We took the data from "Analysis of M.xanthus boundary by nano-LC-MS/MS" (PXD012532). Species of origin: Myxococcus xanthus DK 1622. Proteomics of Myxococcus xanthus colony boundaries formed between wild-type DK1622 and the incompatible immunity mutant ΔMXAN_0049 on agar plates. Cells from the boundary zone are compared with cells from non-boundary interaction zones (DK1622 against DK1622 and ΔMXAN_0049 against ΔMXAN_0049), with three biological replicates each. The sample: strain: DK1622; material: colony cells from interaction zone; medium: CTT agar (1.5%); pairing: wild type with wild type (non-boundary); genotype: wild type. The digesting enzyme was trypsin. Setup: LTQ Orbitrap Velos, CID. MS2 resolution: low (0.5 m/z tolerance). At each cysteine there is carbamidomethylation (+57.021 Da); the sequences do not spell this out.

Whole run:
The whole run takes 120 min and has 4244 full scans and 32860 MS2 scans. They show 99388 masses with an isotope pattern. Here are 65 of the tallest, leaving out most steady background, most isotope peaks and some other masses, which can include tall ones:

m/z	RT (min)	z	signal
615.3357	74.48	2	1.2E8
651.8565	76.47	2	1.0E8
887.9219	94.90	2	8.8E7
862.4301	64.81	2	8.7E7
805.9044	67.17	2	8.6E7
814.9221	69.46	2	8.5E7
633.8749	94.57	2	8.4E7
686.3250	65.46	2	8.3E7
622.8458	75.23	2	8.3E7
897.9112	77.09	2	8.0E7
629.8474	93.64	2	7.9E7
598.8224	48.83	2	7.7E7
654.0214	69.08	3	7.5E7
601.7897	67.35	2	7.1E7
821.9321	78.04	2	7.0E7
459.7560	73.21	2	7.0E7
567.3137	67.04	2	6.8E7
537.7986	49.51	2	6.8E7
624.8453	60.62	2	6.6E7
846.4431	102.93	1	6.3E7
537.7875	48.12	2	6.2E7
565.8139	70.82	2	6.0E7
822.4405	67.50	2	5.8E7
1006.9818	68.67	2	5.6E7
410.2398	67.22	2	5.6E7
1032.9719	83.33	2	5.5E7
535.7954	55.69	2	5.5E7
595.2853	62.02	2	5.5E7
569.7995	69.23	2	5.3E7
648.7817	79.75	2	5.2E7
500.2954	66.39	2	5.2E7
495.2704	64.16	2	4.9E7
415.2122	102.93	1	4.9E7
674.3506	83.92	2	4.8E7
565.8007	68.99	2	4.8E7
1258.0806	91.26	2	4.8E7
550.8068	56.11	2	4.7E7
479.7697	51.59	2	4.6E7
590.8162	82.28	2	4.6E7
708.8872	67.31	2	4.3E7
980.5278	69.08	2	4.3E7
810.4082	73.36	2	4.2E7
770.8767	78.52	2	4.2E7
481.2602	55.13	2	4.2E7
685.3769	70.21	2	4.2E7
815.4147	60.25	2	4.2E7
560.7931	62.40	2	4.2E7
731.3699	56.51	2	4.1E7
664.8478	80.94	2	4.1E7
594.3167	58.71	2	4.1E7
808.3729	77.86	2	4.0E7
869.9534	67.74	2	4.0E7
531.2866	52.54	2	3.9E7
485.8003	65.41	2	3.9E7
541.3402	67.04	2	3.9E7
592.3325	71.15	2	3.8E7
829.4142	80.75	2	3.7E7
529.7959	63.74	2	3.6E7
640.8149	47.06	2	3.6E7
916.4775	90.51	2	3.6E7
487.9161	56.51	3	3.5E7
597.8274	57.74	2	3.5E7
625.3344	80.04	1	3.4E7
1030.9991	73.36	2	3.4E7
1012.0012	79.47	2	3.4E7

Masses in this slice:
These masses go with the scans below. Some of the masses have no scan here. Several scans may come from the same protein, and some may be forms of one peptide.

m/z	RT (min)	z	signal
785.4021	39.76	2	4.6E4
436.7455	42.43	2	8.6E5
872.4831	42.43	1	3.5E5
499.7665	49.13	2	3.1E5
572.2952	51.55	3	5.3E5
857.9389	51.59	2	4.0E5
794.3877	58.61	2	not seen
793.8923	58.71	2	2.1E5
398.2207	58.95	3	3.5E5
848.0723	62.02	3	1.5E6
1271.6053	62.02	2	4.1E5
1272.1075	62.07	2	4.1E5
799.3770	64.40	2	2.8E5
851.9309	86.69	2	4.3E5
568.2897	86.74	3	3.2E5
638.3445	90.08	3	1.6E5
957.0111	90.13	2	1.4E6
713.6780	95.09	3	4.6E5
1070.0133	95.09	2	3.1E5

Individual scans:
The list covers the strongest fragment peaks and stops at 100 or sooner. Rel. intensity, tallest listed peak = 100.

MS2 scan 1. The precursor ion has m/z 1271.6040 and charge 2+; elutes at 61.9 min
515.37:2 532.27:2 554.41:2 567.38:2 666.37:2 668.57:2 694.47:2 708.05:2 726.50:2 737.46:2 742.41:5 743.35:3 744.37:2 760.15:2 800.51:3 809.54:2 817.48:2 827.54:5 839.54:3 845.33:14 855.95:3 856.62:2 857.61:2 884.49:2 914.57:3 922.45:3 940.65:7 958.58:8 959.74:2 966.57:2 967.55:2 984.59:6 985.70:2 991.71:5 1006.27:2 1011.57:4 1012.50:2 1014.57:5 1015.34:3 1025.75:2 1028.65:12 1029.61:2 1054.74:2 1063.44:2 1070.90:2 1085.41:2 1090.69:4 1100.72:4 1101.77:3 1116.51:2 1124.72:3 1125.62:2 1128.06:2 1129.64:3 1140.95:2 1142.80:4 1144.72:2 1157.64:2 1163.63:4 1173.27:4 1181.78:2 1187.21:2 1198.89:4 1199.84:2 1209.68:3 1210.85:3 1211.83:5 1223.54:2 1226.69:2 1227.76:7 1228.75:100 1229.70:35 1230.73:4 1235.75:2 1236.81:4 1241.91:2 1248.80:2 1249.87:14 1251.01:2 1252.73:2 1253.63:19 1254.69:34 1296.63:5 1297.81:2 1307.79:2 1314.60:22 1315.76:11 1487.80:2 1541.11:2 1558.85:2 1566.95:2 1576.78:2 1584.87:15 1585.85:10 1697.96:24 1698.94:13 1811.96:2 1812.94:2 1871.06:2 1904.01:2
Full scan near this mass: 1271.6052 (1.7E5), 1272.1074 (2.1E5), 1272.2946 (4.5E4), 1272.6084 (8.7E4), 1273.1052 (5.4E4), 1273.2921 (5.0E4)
Candidates:
#1 TPSGGDTGGDLPSGDPFPTRPSVEAK, probability 90%
Marked peaks:
984.59  y9
1228.75  y11
1487.80  y14
1584.87  y15
1697.96  y16
1014.57  y20^2+
1100.72  y22^2+
845.33  b10
958.58  b11
1314.60  b15
1296.63  b15-H2O
959.74  b11 13C
985.70  y9 13C
1229.70  y11 13C
1297.81  b15-H2O 13C
1315.76  b15 13C
1585.85  y15 13C
1698.94  y16 13C

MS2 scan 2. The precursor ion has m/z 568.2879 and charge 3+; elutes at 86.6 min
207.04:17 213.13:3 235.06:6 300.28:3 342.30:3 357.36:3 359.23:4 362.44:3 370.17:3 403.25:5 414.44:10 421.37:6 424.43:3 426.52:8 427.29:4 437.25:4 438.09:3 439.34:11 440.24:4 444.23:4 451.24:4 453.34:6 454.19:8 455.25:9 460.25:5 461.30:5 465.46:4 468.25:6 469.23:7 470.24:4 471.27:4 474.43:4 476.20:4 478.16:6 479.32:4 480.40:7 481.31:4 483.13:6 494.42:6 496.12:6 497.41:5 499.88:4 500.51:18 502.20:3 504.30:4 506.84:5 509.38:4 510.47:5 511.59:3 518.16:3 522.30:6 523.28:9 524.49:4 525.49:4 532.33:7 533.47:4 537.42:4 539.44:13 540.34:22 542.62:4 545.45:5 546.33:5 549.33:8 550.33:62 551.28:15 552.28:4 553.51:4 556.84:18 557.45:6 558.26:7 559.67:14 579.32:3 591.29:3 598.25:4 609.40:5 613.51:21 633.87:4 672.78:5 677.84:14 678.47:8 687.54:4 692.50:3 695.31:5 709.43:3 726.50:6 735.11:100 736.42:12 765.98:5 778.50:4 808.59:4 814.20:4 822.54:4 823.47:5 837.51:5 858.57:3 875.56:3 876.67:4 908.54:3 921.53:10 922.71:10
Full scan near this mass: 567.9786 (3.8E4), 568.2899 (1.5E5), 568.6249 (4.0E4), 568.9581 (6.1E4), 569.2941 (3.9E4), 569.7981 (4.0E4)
Candidates:
#1 SFNELLFENPLHSR, probability 99%
Marked peaks:
609.40  y5
500.51  y8^2+
556.84  y9^2+
613.51  y10^2+
677.84  y11^2+
735.11  y12^2+
235.06  b2
478.16  b4
207.04  a2

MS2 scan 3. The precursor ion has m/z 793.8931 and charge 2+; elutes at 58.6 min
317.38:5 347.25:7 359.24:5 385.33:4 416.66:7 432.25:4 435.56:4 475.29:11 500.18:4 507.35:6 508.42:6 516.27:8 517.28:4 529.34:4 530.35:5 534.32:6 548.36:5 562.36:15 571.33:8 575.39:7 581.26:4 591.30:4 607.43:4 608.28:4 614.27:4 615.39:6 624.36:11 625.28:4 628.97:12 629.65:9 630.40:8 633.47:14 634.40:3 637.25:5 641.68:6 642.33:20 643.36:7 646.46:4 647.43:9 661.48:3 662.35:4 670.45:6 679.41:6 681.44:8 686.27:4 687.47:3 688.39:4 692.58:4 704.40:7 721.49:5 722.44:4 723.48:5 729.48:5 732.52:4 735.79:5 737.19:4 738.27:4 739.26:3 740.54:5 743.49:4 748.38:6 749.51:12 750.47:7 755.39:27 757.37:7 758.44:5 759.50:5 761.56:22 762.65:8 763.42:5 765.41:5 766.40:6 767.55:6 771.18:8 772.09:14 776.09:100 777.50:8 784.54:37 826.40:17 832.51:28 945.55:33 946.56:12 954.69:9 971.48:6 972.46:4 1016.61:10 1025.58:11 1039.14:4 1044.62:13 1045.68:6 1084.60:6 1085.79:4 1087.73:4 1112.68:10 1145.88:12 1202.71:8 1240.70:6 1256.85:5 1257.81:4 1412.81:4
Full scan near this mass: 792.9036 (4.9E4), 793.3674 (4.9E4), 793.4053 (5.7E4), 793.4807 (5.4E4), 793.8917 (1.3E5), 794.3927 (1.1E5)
Candidates:
#1 DPTADAALAQASQTAR, probability 99%
Marked peaks:
347.25  y3
475.29  y4
562.36  y5
633.47  y6
761.56  y7
832.51  y8
945.55  y9
1016.61  y10
1087.73  y11
1202.71  y12
385.33  b4
500.18  b5
571.33  b6
642.33  b7
755.39  b8
826.40  b9
1025.58  b11
1112.68  b12
1240.70  b13
1412.81  b15
615.39  y6-H2O
743.49  y7-H2O
624.36  b7-H2O
614.27  a7
1084.60  a12
784.54  p-H2O^2+
625.28  b7-H2O 13C
634.40  y6 13C
643.36  b7 13C
762.65  y7 13C
946.56  y9 13C

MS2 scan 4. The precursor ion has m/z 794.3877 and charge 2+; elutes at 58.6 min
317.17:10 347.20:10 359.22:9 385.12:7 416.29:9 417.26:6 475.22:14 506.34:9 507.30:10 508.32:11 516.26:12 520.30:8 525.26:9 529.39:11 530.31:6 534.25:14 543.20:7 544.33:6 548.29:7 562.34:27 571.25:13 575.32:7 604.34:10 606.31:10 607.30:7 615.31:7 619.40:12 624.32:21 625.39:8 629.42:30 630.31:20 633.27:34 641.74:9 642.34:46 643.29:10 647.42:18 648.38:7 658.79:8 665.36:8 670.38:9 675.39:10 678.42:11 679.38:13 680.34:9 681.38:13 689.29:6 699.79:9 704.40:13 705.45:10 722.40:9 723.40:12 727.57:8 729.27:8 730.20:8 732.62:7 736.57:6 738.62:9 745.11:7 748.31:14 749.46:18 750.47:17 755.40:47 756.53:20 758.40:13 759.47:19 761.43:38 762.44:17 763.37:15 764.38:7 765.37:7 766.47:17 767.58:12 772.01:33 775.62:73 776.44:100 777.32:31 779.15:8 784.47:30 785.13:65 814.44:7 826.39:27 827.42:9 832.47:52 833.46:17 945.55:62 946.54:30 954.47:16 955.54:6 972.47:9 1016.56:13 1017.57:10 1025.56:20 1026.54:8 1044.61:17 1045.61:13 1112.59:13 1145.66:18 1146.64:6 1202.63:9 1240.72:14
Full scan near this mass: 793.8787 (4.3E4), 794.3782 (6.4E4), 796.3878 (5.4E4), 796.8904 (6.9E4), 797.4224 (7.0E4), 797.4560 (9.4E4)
Candidates:
#1 DPTADAALAQASQTAR selected as M+1, probability 99%
Marked peaks:
347.20  y3
475.22  y4
562.34  y5
633.27  y6
761.43  y7
832.47  y8
945.55  y9
1016.56  y10
1202.63  y12
736.57  y15^2+
385.12  b4
571.25  b6
642.34  b7
755.40  b8
826.39  b9
954.47  b10
1025.56  b11
1112.59  b12
1240.72  b13
615.31  y6-H2O
814.44  y8-H2O
624.32  b7-H2O
543.20  a6
785.13  p-H2O^2+
625.39  b7-H2O 13C
643.29  b7 13C
756.53  b8 13C
762.44  y7 13C
827.42  b9 13C
833.46  y8 13C
946.54  y9 13C
955.54  b10 13C
1017.57  y10 13C
1026.54  b11 13C

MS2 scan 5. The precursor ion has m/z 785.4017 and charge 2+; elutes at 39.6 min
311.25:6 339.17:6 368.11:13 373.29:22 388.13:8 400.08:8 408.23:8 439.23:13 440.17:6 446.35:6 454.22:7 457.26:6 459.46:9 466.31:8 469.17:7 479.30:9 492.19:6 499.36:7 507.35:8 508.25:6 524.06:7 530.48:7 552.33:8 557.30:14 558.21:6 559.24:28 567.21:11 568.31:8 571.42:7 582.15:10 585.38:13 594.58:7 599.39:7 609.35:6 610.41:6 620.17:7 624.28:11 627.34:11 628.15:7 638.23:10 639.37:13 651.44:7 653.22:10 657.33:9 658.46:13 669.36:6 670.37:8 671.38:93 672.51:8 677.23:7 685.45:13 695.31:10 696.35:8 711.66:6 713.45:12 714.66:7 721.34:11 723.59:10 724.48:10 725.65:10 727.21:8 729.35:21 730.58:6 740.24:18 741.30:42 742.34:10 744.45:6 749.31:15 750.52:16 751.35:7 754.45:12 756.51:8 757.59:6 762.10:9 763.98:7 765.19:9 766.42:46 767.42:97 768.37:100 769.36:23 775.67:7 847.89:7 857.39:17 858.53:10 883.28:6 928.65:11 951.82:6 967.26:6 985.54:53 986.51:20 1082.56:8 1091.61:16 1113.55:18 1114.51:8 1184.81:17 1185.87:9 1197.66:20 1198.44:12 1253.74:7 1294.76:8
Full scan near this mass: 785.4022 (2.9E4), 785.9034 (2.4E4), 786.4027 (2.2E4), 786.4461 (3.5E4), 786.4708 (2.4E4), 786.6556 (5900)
Candidates:
#1 EAGQAQGAQAQAAAVAK, probability 99%
Marked peaks:
388.13  y4
459.46  y5
530.48  y6
658.46  y7
729.35  y8
857.39  y9
928.65  y10
985.54  y11
1113.55  y12
1184.81  y13
457.26  b5
585.38  b6
713.45  b8
1253.74  b14
368.11  b4-H2O
439.23  b5-H2O
567.21  b6-H2O
624.28  b7-H2O
695.31  b8-H2O
557.30  a6 or y12^2+
858.53  y9 13C
986.51  y11 13C
1114.51  y12 13C
1185.87  y13 13C

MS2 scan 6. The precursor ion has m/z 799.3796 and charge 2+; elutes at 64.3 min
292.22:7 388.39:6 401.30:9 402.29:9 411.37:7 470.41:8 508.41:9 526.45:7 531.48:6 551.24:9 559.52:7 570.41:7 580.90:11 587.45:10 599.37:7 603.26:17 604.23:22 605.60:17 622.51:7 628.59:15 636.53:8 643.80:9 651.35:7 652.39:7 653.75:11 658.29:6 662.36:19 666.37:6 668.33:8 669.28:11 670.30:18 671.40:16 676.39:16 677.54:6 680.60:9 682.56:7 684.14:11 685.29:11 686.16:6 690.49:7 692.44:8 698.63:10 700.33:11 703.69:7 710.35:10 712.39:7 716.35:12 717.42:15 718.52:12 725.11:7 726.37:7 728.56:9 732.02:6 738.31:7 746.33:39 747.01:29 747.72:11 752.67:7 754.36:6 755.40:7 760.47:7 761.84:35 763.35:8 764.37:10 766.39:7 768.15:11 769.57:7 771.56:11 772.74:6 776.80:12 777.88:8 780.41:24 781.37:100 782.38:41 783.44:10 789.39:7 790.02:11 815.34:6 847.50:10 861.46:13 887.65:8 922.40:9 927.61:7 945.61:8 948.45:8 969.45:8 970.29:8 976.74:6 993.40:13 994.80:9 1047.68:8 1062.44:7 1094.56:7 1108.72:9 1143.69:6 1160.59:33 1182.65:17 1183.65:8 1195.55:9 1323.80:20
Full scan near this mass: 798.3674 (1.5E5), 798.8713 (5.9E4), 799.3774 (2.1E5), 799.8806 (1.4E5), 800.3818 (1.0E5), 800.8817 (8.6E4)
Candidates:
#1 AYPATTAGQDALYQAG, probability 90%
Marked peaks:
551.24  y5
622.51  y6
922.40  y9
993.40  y10
1094.56  y11
1195.55  y12
676.39  b7
861.46  b9
1047.68  b11
1160.59  b12
1323.80  b13
847.50  y8-H2O
587.45  b6-H2O
658.29  b7-H2O
1143.69  b12-NH3
948.45  a10
677.54  b7 13C

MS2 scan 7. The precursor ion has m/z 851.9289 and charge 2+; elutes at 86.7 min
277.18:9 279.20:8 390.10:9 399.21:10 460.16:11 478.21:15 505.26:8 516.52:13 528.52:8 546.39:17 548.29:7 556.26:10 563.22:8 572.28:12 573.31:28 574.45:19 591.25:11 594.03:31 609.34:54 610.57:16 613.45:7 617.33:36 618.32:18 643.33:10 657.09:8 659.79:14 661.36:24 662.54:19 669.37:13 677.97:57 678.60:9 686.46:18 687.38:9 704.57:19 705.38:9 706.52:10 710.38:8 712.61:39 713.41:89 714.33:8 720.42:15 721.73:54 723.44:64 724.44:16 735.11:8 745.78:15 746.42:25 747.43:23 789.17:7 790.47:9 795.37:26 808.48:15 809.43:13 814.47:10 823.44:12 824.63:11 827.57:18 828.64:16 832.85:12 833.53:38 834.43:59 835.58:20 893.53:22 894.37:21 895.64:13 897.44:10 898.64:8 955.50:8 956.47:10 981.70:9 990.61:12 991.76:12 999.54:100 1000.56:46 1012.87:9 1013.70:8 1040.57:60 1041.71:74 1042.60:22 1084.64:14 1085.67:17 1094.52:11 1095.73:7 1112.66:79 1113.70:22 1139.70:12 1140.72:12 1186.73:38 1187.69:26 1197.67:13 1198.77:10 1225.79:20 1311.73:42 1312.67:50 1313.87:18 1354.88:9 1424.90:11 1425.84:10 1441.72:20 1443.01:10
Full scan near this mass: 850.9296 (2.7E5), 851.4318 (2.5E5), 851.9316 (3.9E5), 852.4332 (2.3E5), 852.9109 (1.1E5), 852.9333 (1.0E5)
Same neutral mass as scan 2, in a different charge state and at about the same time. Shared peaks include that scan's b4, y5, y10^2+, y11^2+ and y12^2+.
Candidates:
#1 SFNELLFENPLHSR, probability 99%
Marked peaks:
399.21  y3
609.34  y5
723.44  y6
999.54  y8
1112.66  y9
1225.79  y10
613.45  y10^2+
1354.88  y11
677.97  y11^2+
735.11  y12^2+
808.48  y13^2+
478.21  b4
591.25  b5
704.57  b6
1094.52  b9
1441.72  b12
721.73  b12^2+
460.16  b4-H2O
573.31  b5-H2O
686.46  b6-H2O
833.53  b7-H2O
563.22  a5
705.38  b6 13C
724.44  y6 13C
1000.56  y8 13C
1113.70  y9 13C

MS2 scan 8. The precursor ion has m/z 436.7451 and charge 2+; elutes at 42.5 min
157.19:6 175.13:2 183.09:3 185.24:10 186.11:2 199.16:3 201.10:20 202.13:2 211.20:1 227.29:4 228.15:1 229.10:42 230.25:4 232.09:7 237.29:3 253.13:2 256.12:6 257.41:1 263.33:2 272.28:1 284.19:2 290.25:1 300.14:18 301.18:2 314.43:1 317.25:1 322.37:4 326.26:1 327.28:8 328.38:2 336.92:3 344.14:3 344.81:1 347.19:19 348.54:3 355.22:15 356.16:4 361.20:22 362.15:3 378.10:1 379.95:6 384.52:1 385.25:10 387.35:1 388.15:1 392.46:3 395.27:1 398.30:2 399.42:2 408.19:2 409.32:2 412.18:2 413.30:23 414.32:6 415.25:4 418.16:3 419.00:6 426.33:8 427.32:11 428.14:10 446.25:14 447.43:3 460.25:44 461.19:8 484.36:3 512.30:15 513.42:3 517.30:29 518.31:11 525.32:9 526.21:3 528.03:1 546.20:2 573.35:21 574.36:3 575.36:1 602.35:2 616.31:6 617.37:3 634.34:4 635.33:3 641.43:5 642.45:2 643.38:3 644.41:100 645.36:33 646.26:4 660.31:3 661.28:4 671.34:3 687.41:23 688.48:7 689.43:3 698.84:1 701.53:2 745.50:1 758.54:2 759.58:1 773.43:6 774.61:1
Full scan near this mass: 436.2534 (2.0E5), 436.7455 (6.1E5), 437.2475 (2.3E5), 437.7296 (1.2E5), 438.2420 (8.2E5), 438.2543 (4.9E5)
Candidates:
#1 VEALVEGR, probability 99%
Marked peaks:
232.09  y2
361.20  y3
460.25  y4
573.35  y5
644.41  y6
773.43  y7
229.10  b2
300.14  b3
413.30  b4
512.30  b5
641.43  b6
344.14  y3-NH3
201.10  a2
385.25  a4
484.36  a5
362.15  y3 13C
414.32  b4 13C
461.19  y4 13C
513.42  b5 13C
574.36  y5 13C
642.45  b6 13C
645.36  y6 13C
774.61  y7 13C

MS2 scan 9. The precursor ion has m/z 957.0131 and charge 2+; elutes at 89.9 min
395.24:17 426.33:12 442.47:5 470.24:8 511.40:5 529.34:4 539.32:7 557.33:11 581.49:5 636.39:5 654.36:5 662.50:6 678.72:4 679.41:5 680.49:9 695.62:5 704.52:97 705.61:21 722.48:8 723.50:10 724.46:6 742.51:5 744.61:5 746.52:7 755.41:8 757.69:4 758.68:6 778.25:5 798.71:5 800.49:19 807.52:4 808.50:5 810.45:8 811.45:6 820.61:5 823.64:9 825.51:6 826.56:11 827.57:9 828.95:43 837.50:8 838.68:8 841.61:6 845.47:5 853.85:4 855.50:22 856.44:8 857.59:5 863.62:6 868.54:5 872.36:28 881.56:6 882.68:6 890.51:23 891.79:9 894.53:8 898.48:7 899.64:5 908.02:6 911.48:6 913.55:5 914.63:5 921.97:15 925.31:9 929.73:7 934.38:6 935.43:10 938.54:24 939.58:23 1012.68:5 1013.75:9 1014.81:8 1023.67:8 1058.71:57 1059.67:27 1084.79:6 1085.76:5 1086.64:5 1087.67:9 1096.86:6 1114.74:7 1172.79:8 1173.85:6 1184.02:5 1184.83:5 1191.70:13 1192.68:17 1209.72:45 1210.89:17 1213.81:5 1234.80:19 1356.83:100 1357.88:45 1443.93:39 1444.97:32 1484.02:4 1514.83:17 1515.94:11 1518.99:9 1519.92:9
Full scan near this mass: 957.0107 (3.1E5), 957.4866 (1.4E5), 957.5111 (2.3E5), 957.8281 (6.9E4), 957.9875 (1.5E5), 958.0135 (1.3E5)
Candidates:
#1 VAEGLSPSNPAWPVITFK, probability 99%
Marked peaks:
395.24  y3
704.52  y6
890.51  y7
1058.71  y9
1172.79  y10
1356.83  y12
1443.93  y13
722.48  y13^2+
807.52  y15^2+
872.36  y16^2+
470.24  b5
557.33  b6
654.36  b7
855.50  b9
1023.67  b11
1209.72  b12
1518.99  b15
539.32  b6-H2O
636.39  b7-H2O
723.50  b8-H2O
837.50  b9-H2O
935.43  b10-NH3
1191.70  b12-H2O
1192.68  b12-NH3
529.34  a6
705.61  y6 13C
856.44  b9 13C
1059.67  y9 13C
1173.85  y10 13C
1210.89  b12 13C
1357.88  y12 13C
1444.97  y13 13C
1519.92  b15 13C

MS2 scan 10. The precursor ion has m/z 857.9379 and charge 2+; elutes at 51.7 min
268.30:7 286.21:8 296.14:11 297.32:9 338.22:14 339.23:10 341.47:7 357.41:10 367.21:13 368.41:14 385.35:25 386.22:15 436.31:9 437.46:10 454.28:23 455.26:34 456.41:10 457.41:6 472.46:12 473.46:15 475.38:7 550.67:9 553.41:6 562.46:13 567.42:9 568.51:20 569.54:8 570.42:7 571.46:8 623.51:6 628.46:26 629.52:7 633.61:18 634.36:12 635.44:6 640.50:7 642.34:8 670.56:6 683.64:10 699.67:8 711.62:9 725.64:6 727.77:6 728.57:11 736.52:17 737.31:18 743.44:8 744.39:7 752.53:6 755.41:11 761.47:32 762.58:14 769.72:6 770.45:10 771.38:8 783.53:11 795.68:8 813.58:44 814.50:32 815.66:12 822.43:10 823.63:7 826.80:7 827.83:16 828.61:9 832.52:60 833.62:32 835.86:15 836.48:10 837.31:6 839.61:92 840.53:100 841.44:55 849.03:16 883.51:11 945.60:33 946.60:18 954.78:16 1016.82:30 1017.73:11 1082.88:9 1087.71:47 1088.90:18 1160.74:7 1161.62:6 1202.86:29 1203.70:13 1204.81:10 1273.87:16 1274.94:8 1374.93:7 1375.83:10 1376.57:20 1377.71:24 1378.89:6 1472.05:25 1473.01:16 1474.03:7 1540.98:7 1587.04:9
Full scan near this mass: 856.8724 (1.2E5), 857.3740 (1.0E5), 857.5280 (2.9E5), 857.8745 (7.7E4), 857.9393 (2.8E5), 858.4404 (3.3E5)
Compared with scan 3, the neutral mass is about 128.09 Da heavier. Shared peaks include that scan's y5, y6, y7, y8, y9, y10, y11 and y12. Moved by the same mass: scan 3's b5 to 628.46 (b6 here), b6 to 699.67 (b7 here), b7 to 770.45 (b8 here), b8 to 883.51 (b9 here), b9 to 954.78 (b10 here).
Candidates:
#1 KDPTADAALAQASQTAR, probability 99%
Marked peaks:
475.38  y4
562.46  y5
633.61  y6
761.47  y7
832.52  y8
945.60  y9
473.46  y9^2+
1016.82  y10
1087.71  y11
1202.86  y12
1273.87  y13
1374.93  y14
1472.05  y15
736.52  y15^2+
1587.04  y16
341.47  b3
628.46  b6
699.67  b7
770.45  b8
883.51  b9
954.78  b10
1082.88  b11
1540.98  b16
743.44  y7-H2O
752.53  b8-H2O
849.03  p-H2O^2+
629.52  b6 13C
762.58  y7 13C
833.62  y8 13C
946.60  y9 13C
1017.73  y10 13C
1088.90  y11 13C
1203.70  y12 13C
1274.94  y13 13C
1473.01  y15 13C

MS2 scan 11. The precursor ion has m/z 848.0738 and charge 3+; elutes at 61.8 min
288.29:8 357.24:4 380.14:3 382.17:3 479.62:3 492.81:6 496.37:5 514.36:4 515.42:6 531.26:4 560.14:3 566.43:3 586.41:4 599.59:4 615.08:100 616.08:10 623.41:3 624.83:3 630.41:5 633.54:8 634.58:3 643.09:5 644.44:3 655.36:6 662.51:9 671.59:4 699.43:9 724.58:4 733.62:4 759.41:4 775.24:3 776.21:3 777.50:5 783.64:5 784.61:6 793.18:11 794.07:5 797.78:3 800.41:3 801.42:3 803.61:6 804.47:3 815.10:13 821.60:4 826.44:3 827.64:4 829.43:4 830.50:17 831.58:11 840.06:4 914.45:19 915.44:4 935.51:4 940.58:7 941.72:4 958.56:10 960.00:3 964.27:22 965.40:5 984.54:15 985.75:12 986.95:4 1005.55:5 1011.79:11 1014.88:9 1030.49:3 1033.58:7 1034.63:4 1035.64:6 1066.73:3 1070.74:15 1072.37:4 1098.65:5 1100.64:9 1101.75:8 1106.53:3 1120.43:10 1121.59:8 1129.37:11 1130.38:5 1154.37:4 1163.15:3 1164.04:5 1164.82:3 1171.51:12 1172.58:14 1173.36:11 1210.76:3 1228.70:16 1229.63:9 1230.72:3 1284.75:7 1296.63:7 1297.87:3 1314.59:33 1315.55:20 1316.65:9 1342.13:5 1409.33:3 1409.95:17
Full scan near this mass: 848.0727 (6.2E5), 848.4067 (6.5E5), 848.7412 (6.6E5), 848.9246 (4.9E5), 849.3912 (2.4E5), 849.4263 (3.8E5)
Same neutral mass as scan 1, at another charge and at about the same time. Recurring here: that scan's b11, b15, y9, y11, y20^2+ and y22^2+.
Candidates:
#1 TPSGGDTGGDLPSGDPFPTRPSVEAK, probability 99%
Marked peaks:
630.41  y6
984.54  y9
1228.70  y11
615.08  y11^2+
793.18  y15^2+
935.51  y18^2+
964.27  y19^2+
1014.88  y20^2+
1100.64  y22^2+
1129.37  y23^2+
1172.58  y24^2+
958.56  b11
1314.59  b15
1098.65  b23^2+
1163.15  b24^2+
382.17  b5-H2O
1229.63  y11 13C
1315.55  b15 13C

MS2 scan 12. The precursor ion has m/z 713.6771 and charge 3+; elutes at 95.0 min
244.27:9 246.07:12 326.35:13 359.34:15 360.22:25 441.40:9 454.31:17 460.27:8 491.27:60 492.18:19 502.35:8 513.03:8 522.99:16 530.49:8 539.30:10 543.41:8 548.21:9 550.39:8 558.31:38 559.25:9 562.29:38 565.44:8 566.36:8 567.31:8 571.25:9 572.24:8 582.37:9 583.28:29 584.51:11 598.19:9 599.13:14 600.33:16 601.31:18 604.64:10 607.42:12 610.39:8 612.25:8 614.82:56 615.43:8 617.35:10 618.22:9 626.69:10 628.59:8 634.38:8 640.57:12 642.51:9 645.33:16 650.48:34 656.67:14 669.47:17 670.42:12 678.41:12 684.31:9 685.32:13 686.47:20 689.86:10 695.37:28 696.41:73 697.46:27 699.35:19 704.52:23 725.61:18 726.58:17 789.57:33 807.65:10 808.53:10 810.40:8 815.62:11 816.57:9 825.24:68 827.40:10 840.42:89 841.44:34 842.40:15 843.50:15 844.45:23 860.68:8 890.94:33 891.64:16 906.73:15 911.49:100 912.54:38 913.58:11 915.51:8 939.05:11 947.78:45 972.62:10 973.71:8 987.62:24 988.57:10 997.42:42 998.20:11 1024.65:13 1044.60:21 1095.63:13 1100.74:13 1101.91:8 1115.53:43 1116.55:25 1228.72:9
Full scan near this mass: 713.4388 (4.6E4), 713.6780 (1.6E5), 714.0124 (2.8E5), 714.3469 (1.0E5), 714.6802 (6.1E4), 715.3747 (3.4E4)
Candidates:
#1 NMLTNAAQAEAIADYAMNVK, probability 99%
Marked peaks:
360.22  y3
491.27  y4
562.29  y5
840.42  y7
911.49  y8
1024.65  y9
1095.63  y10
548.21  y10^2+
246.07  b2
460.27  b4
645.33  b6
844.45  b8
915.51  b9
522.99  b10^2+
1115.53  b11
558.31  b11^2+
614.82  b12^2+
650.48  b13^2+
789.57  b15^2+
825.24  b16^2+
997.42  b19^2+
827.40  b8-NH3
617.35  a6
947.78  y18^2+ or b18^2+
492.18  y4 13C
841.44  y7 13C
912.54  y8 13C
1116.55  b11 13C

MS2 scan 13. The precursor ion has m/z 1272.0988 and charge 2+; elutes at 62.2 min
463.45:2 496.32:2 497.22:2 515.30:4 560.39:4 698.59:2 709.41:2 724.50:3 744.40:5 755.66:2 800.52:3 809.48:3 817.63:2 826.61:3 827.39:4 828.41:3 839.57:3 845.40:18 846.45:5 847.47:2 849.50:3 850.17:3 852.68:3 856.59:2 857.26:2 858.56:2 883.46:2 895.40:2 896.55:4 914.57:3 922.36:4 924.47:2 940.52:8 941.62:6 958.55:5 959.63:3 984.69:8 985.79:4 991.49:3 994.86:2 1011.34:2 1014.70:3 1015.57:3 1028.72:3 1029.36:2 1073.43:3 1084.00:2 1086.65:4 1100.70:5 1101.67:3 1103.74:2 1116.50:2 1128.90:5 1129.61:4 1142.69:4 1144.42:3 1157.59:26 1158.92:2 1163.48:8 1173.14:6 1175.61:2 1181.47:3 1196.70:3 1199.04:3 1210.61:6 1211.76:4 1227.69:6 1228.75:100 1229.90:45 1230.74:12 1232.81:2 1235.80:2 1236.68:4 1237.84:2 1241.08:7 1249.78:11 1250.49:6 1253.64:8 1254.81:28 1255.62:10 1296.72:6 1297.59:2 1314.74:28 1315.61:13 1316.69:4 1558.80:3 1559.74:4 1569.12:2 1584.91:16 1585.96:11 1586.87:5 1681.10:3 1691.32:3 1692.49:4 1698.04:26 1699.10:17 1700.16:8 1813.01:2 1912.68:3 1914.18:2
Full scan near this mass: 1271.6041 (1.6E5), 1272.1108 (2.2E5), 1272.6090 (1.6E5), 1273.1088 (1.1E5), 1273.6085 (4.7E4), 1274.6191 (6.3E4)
Candidates:
#1 TPSGGDTGGDLPSGDPFPTRPSVEAK selected as M+1, probability 90%
Marked peaks:
984.69  y9
1228.75  y11
1584.91  y15
1698.04  y16
1813.01  y17
515.30  b6
845.40  b10
958.55  b11
1142.69  b13
1314.74  b15
1558.80  b17
497.22  b6-H2O
827.39  b10-H2O
940.52  b11-H2O
1296.72  b15-H2O
846.45  b10 13C
941.62  b11-H2O 13C
959.63  b11 13C
985.79  y9 13C
1229.90  y11 13C
1297.59  b15-H2O 13C
1315.61  b15 13C
1585.96  y15 13C
1699.10  y16 13C

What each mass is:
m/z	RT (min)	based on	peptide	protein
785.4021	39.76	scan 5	EAGQAQGAQAQAAAVAK	Conserved domain protein (Q1DEA6)
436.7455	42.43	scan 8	VEALVEGR	Conserved domain protein (Q1DEA6)
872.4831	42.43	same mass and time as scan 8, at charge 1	VEALVEGR	Conserved domain protein (Q1DEA6)
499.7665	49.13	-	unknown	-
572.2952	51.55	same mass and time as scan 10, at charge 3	KDPTADAALAQASQTAR	Conserved domain protein (Q1DEA6)
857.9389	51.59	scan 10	KDPTADAALAQASQTAR	Conserved domain protein (Q1DEA6)
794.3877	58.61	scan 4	DPTADAALAQASQTAR selected as M+1	Conserved domain protein (Q1DEA6)
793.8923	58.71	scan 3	DPTADAALAQASQTAR	Conserved domain protein (Q1DEA6)
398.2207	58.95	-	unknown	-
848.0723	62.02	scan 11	TPSGGDTGGDLPSGDPFPTRPSVEAK	Conserved domain protein (Q1DEA6)
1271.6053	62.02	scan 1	TPSGGDTGGDLPSGDPFPTRPSVEAK	Conserved domain protein (Q1DEA6)
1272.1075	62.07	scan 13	TPSGGDTGGDLPSGDPFPTRPSVEAK selected as M+1	Conserved domain protein (Q1DEA6)
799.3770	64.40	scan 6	AYPATTAGQDALYQAG	Conserved domain protein (Q1DEA6)
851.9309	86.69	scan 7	SFNELLFENPLHSR	Conserved domain protein (Q1DEA6)
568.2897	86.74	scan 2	SFNELLFENPLHSR	Conserved domain protein (Q1DEA6)
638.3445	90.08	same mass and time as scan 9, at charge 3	VAEGLSPSNPAWPVITFK	Conserved domain protein (Q1DEA6)
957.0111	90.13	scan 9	VAEGLSPSNPAWPVITFK	Conserved domain protein (Q1DEA6)
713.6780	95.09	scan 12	NMLTNAAQAEAIADYAMNVK	Conserved domain protein (Q1DEA6)
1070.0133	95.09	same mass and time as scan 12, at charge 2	NMLTNAAQAEAIADYAMNVK	Conserved domain protein (Q1DEA6)

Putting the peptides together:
- Scans 1, 2, 3, 4, 5, 6, 7, 8, 9, 10, 11, 12 and 13: 9 peptides of Conserved domain protein (MXAN_0751, Q1DEA6). These scans cover residues 33-75, 93-108, 123-136, 200-224, 233-250 and 404-423 of its 726 residues.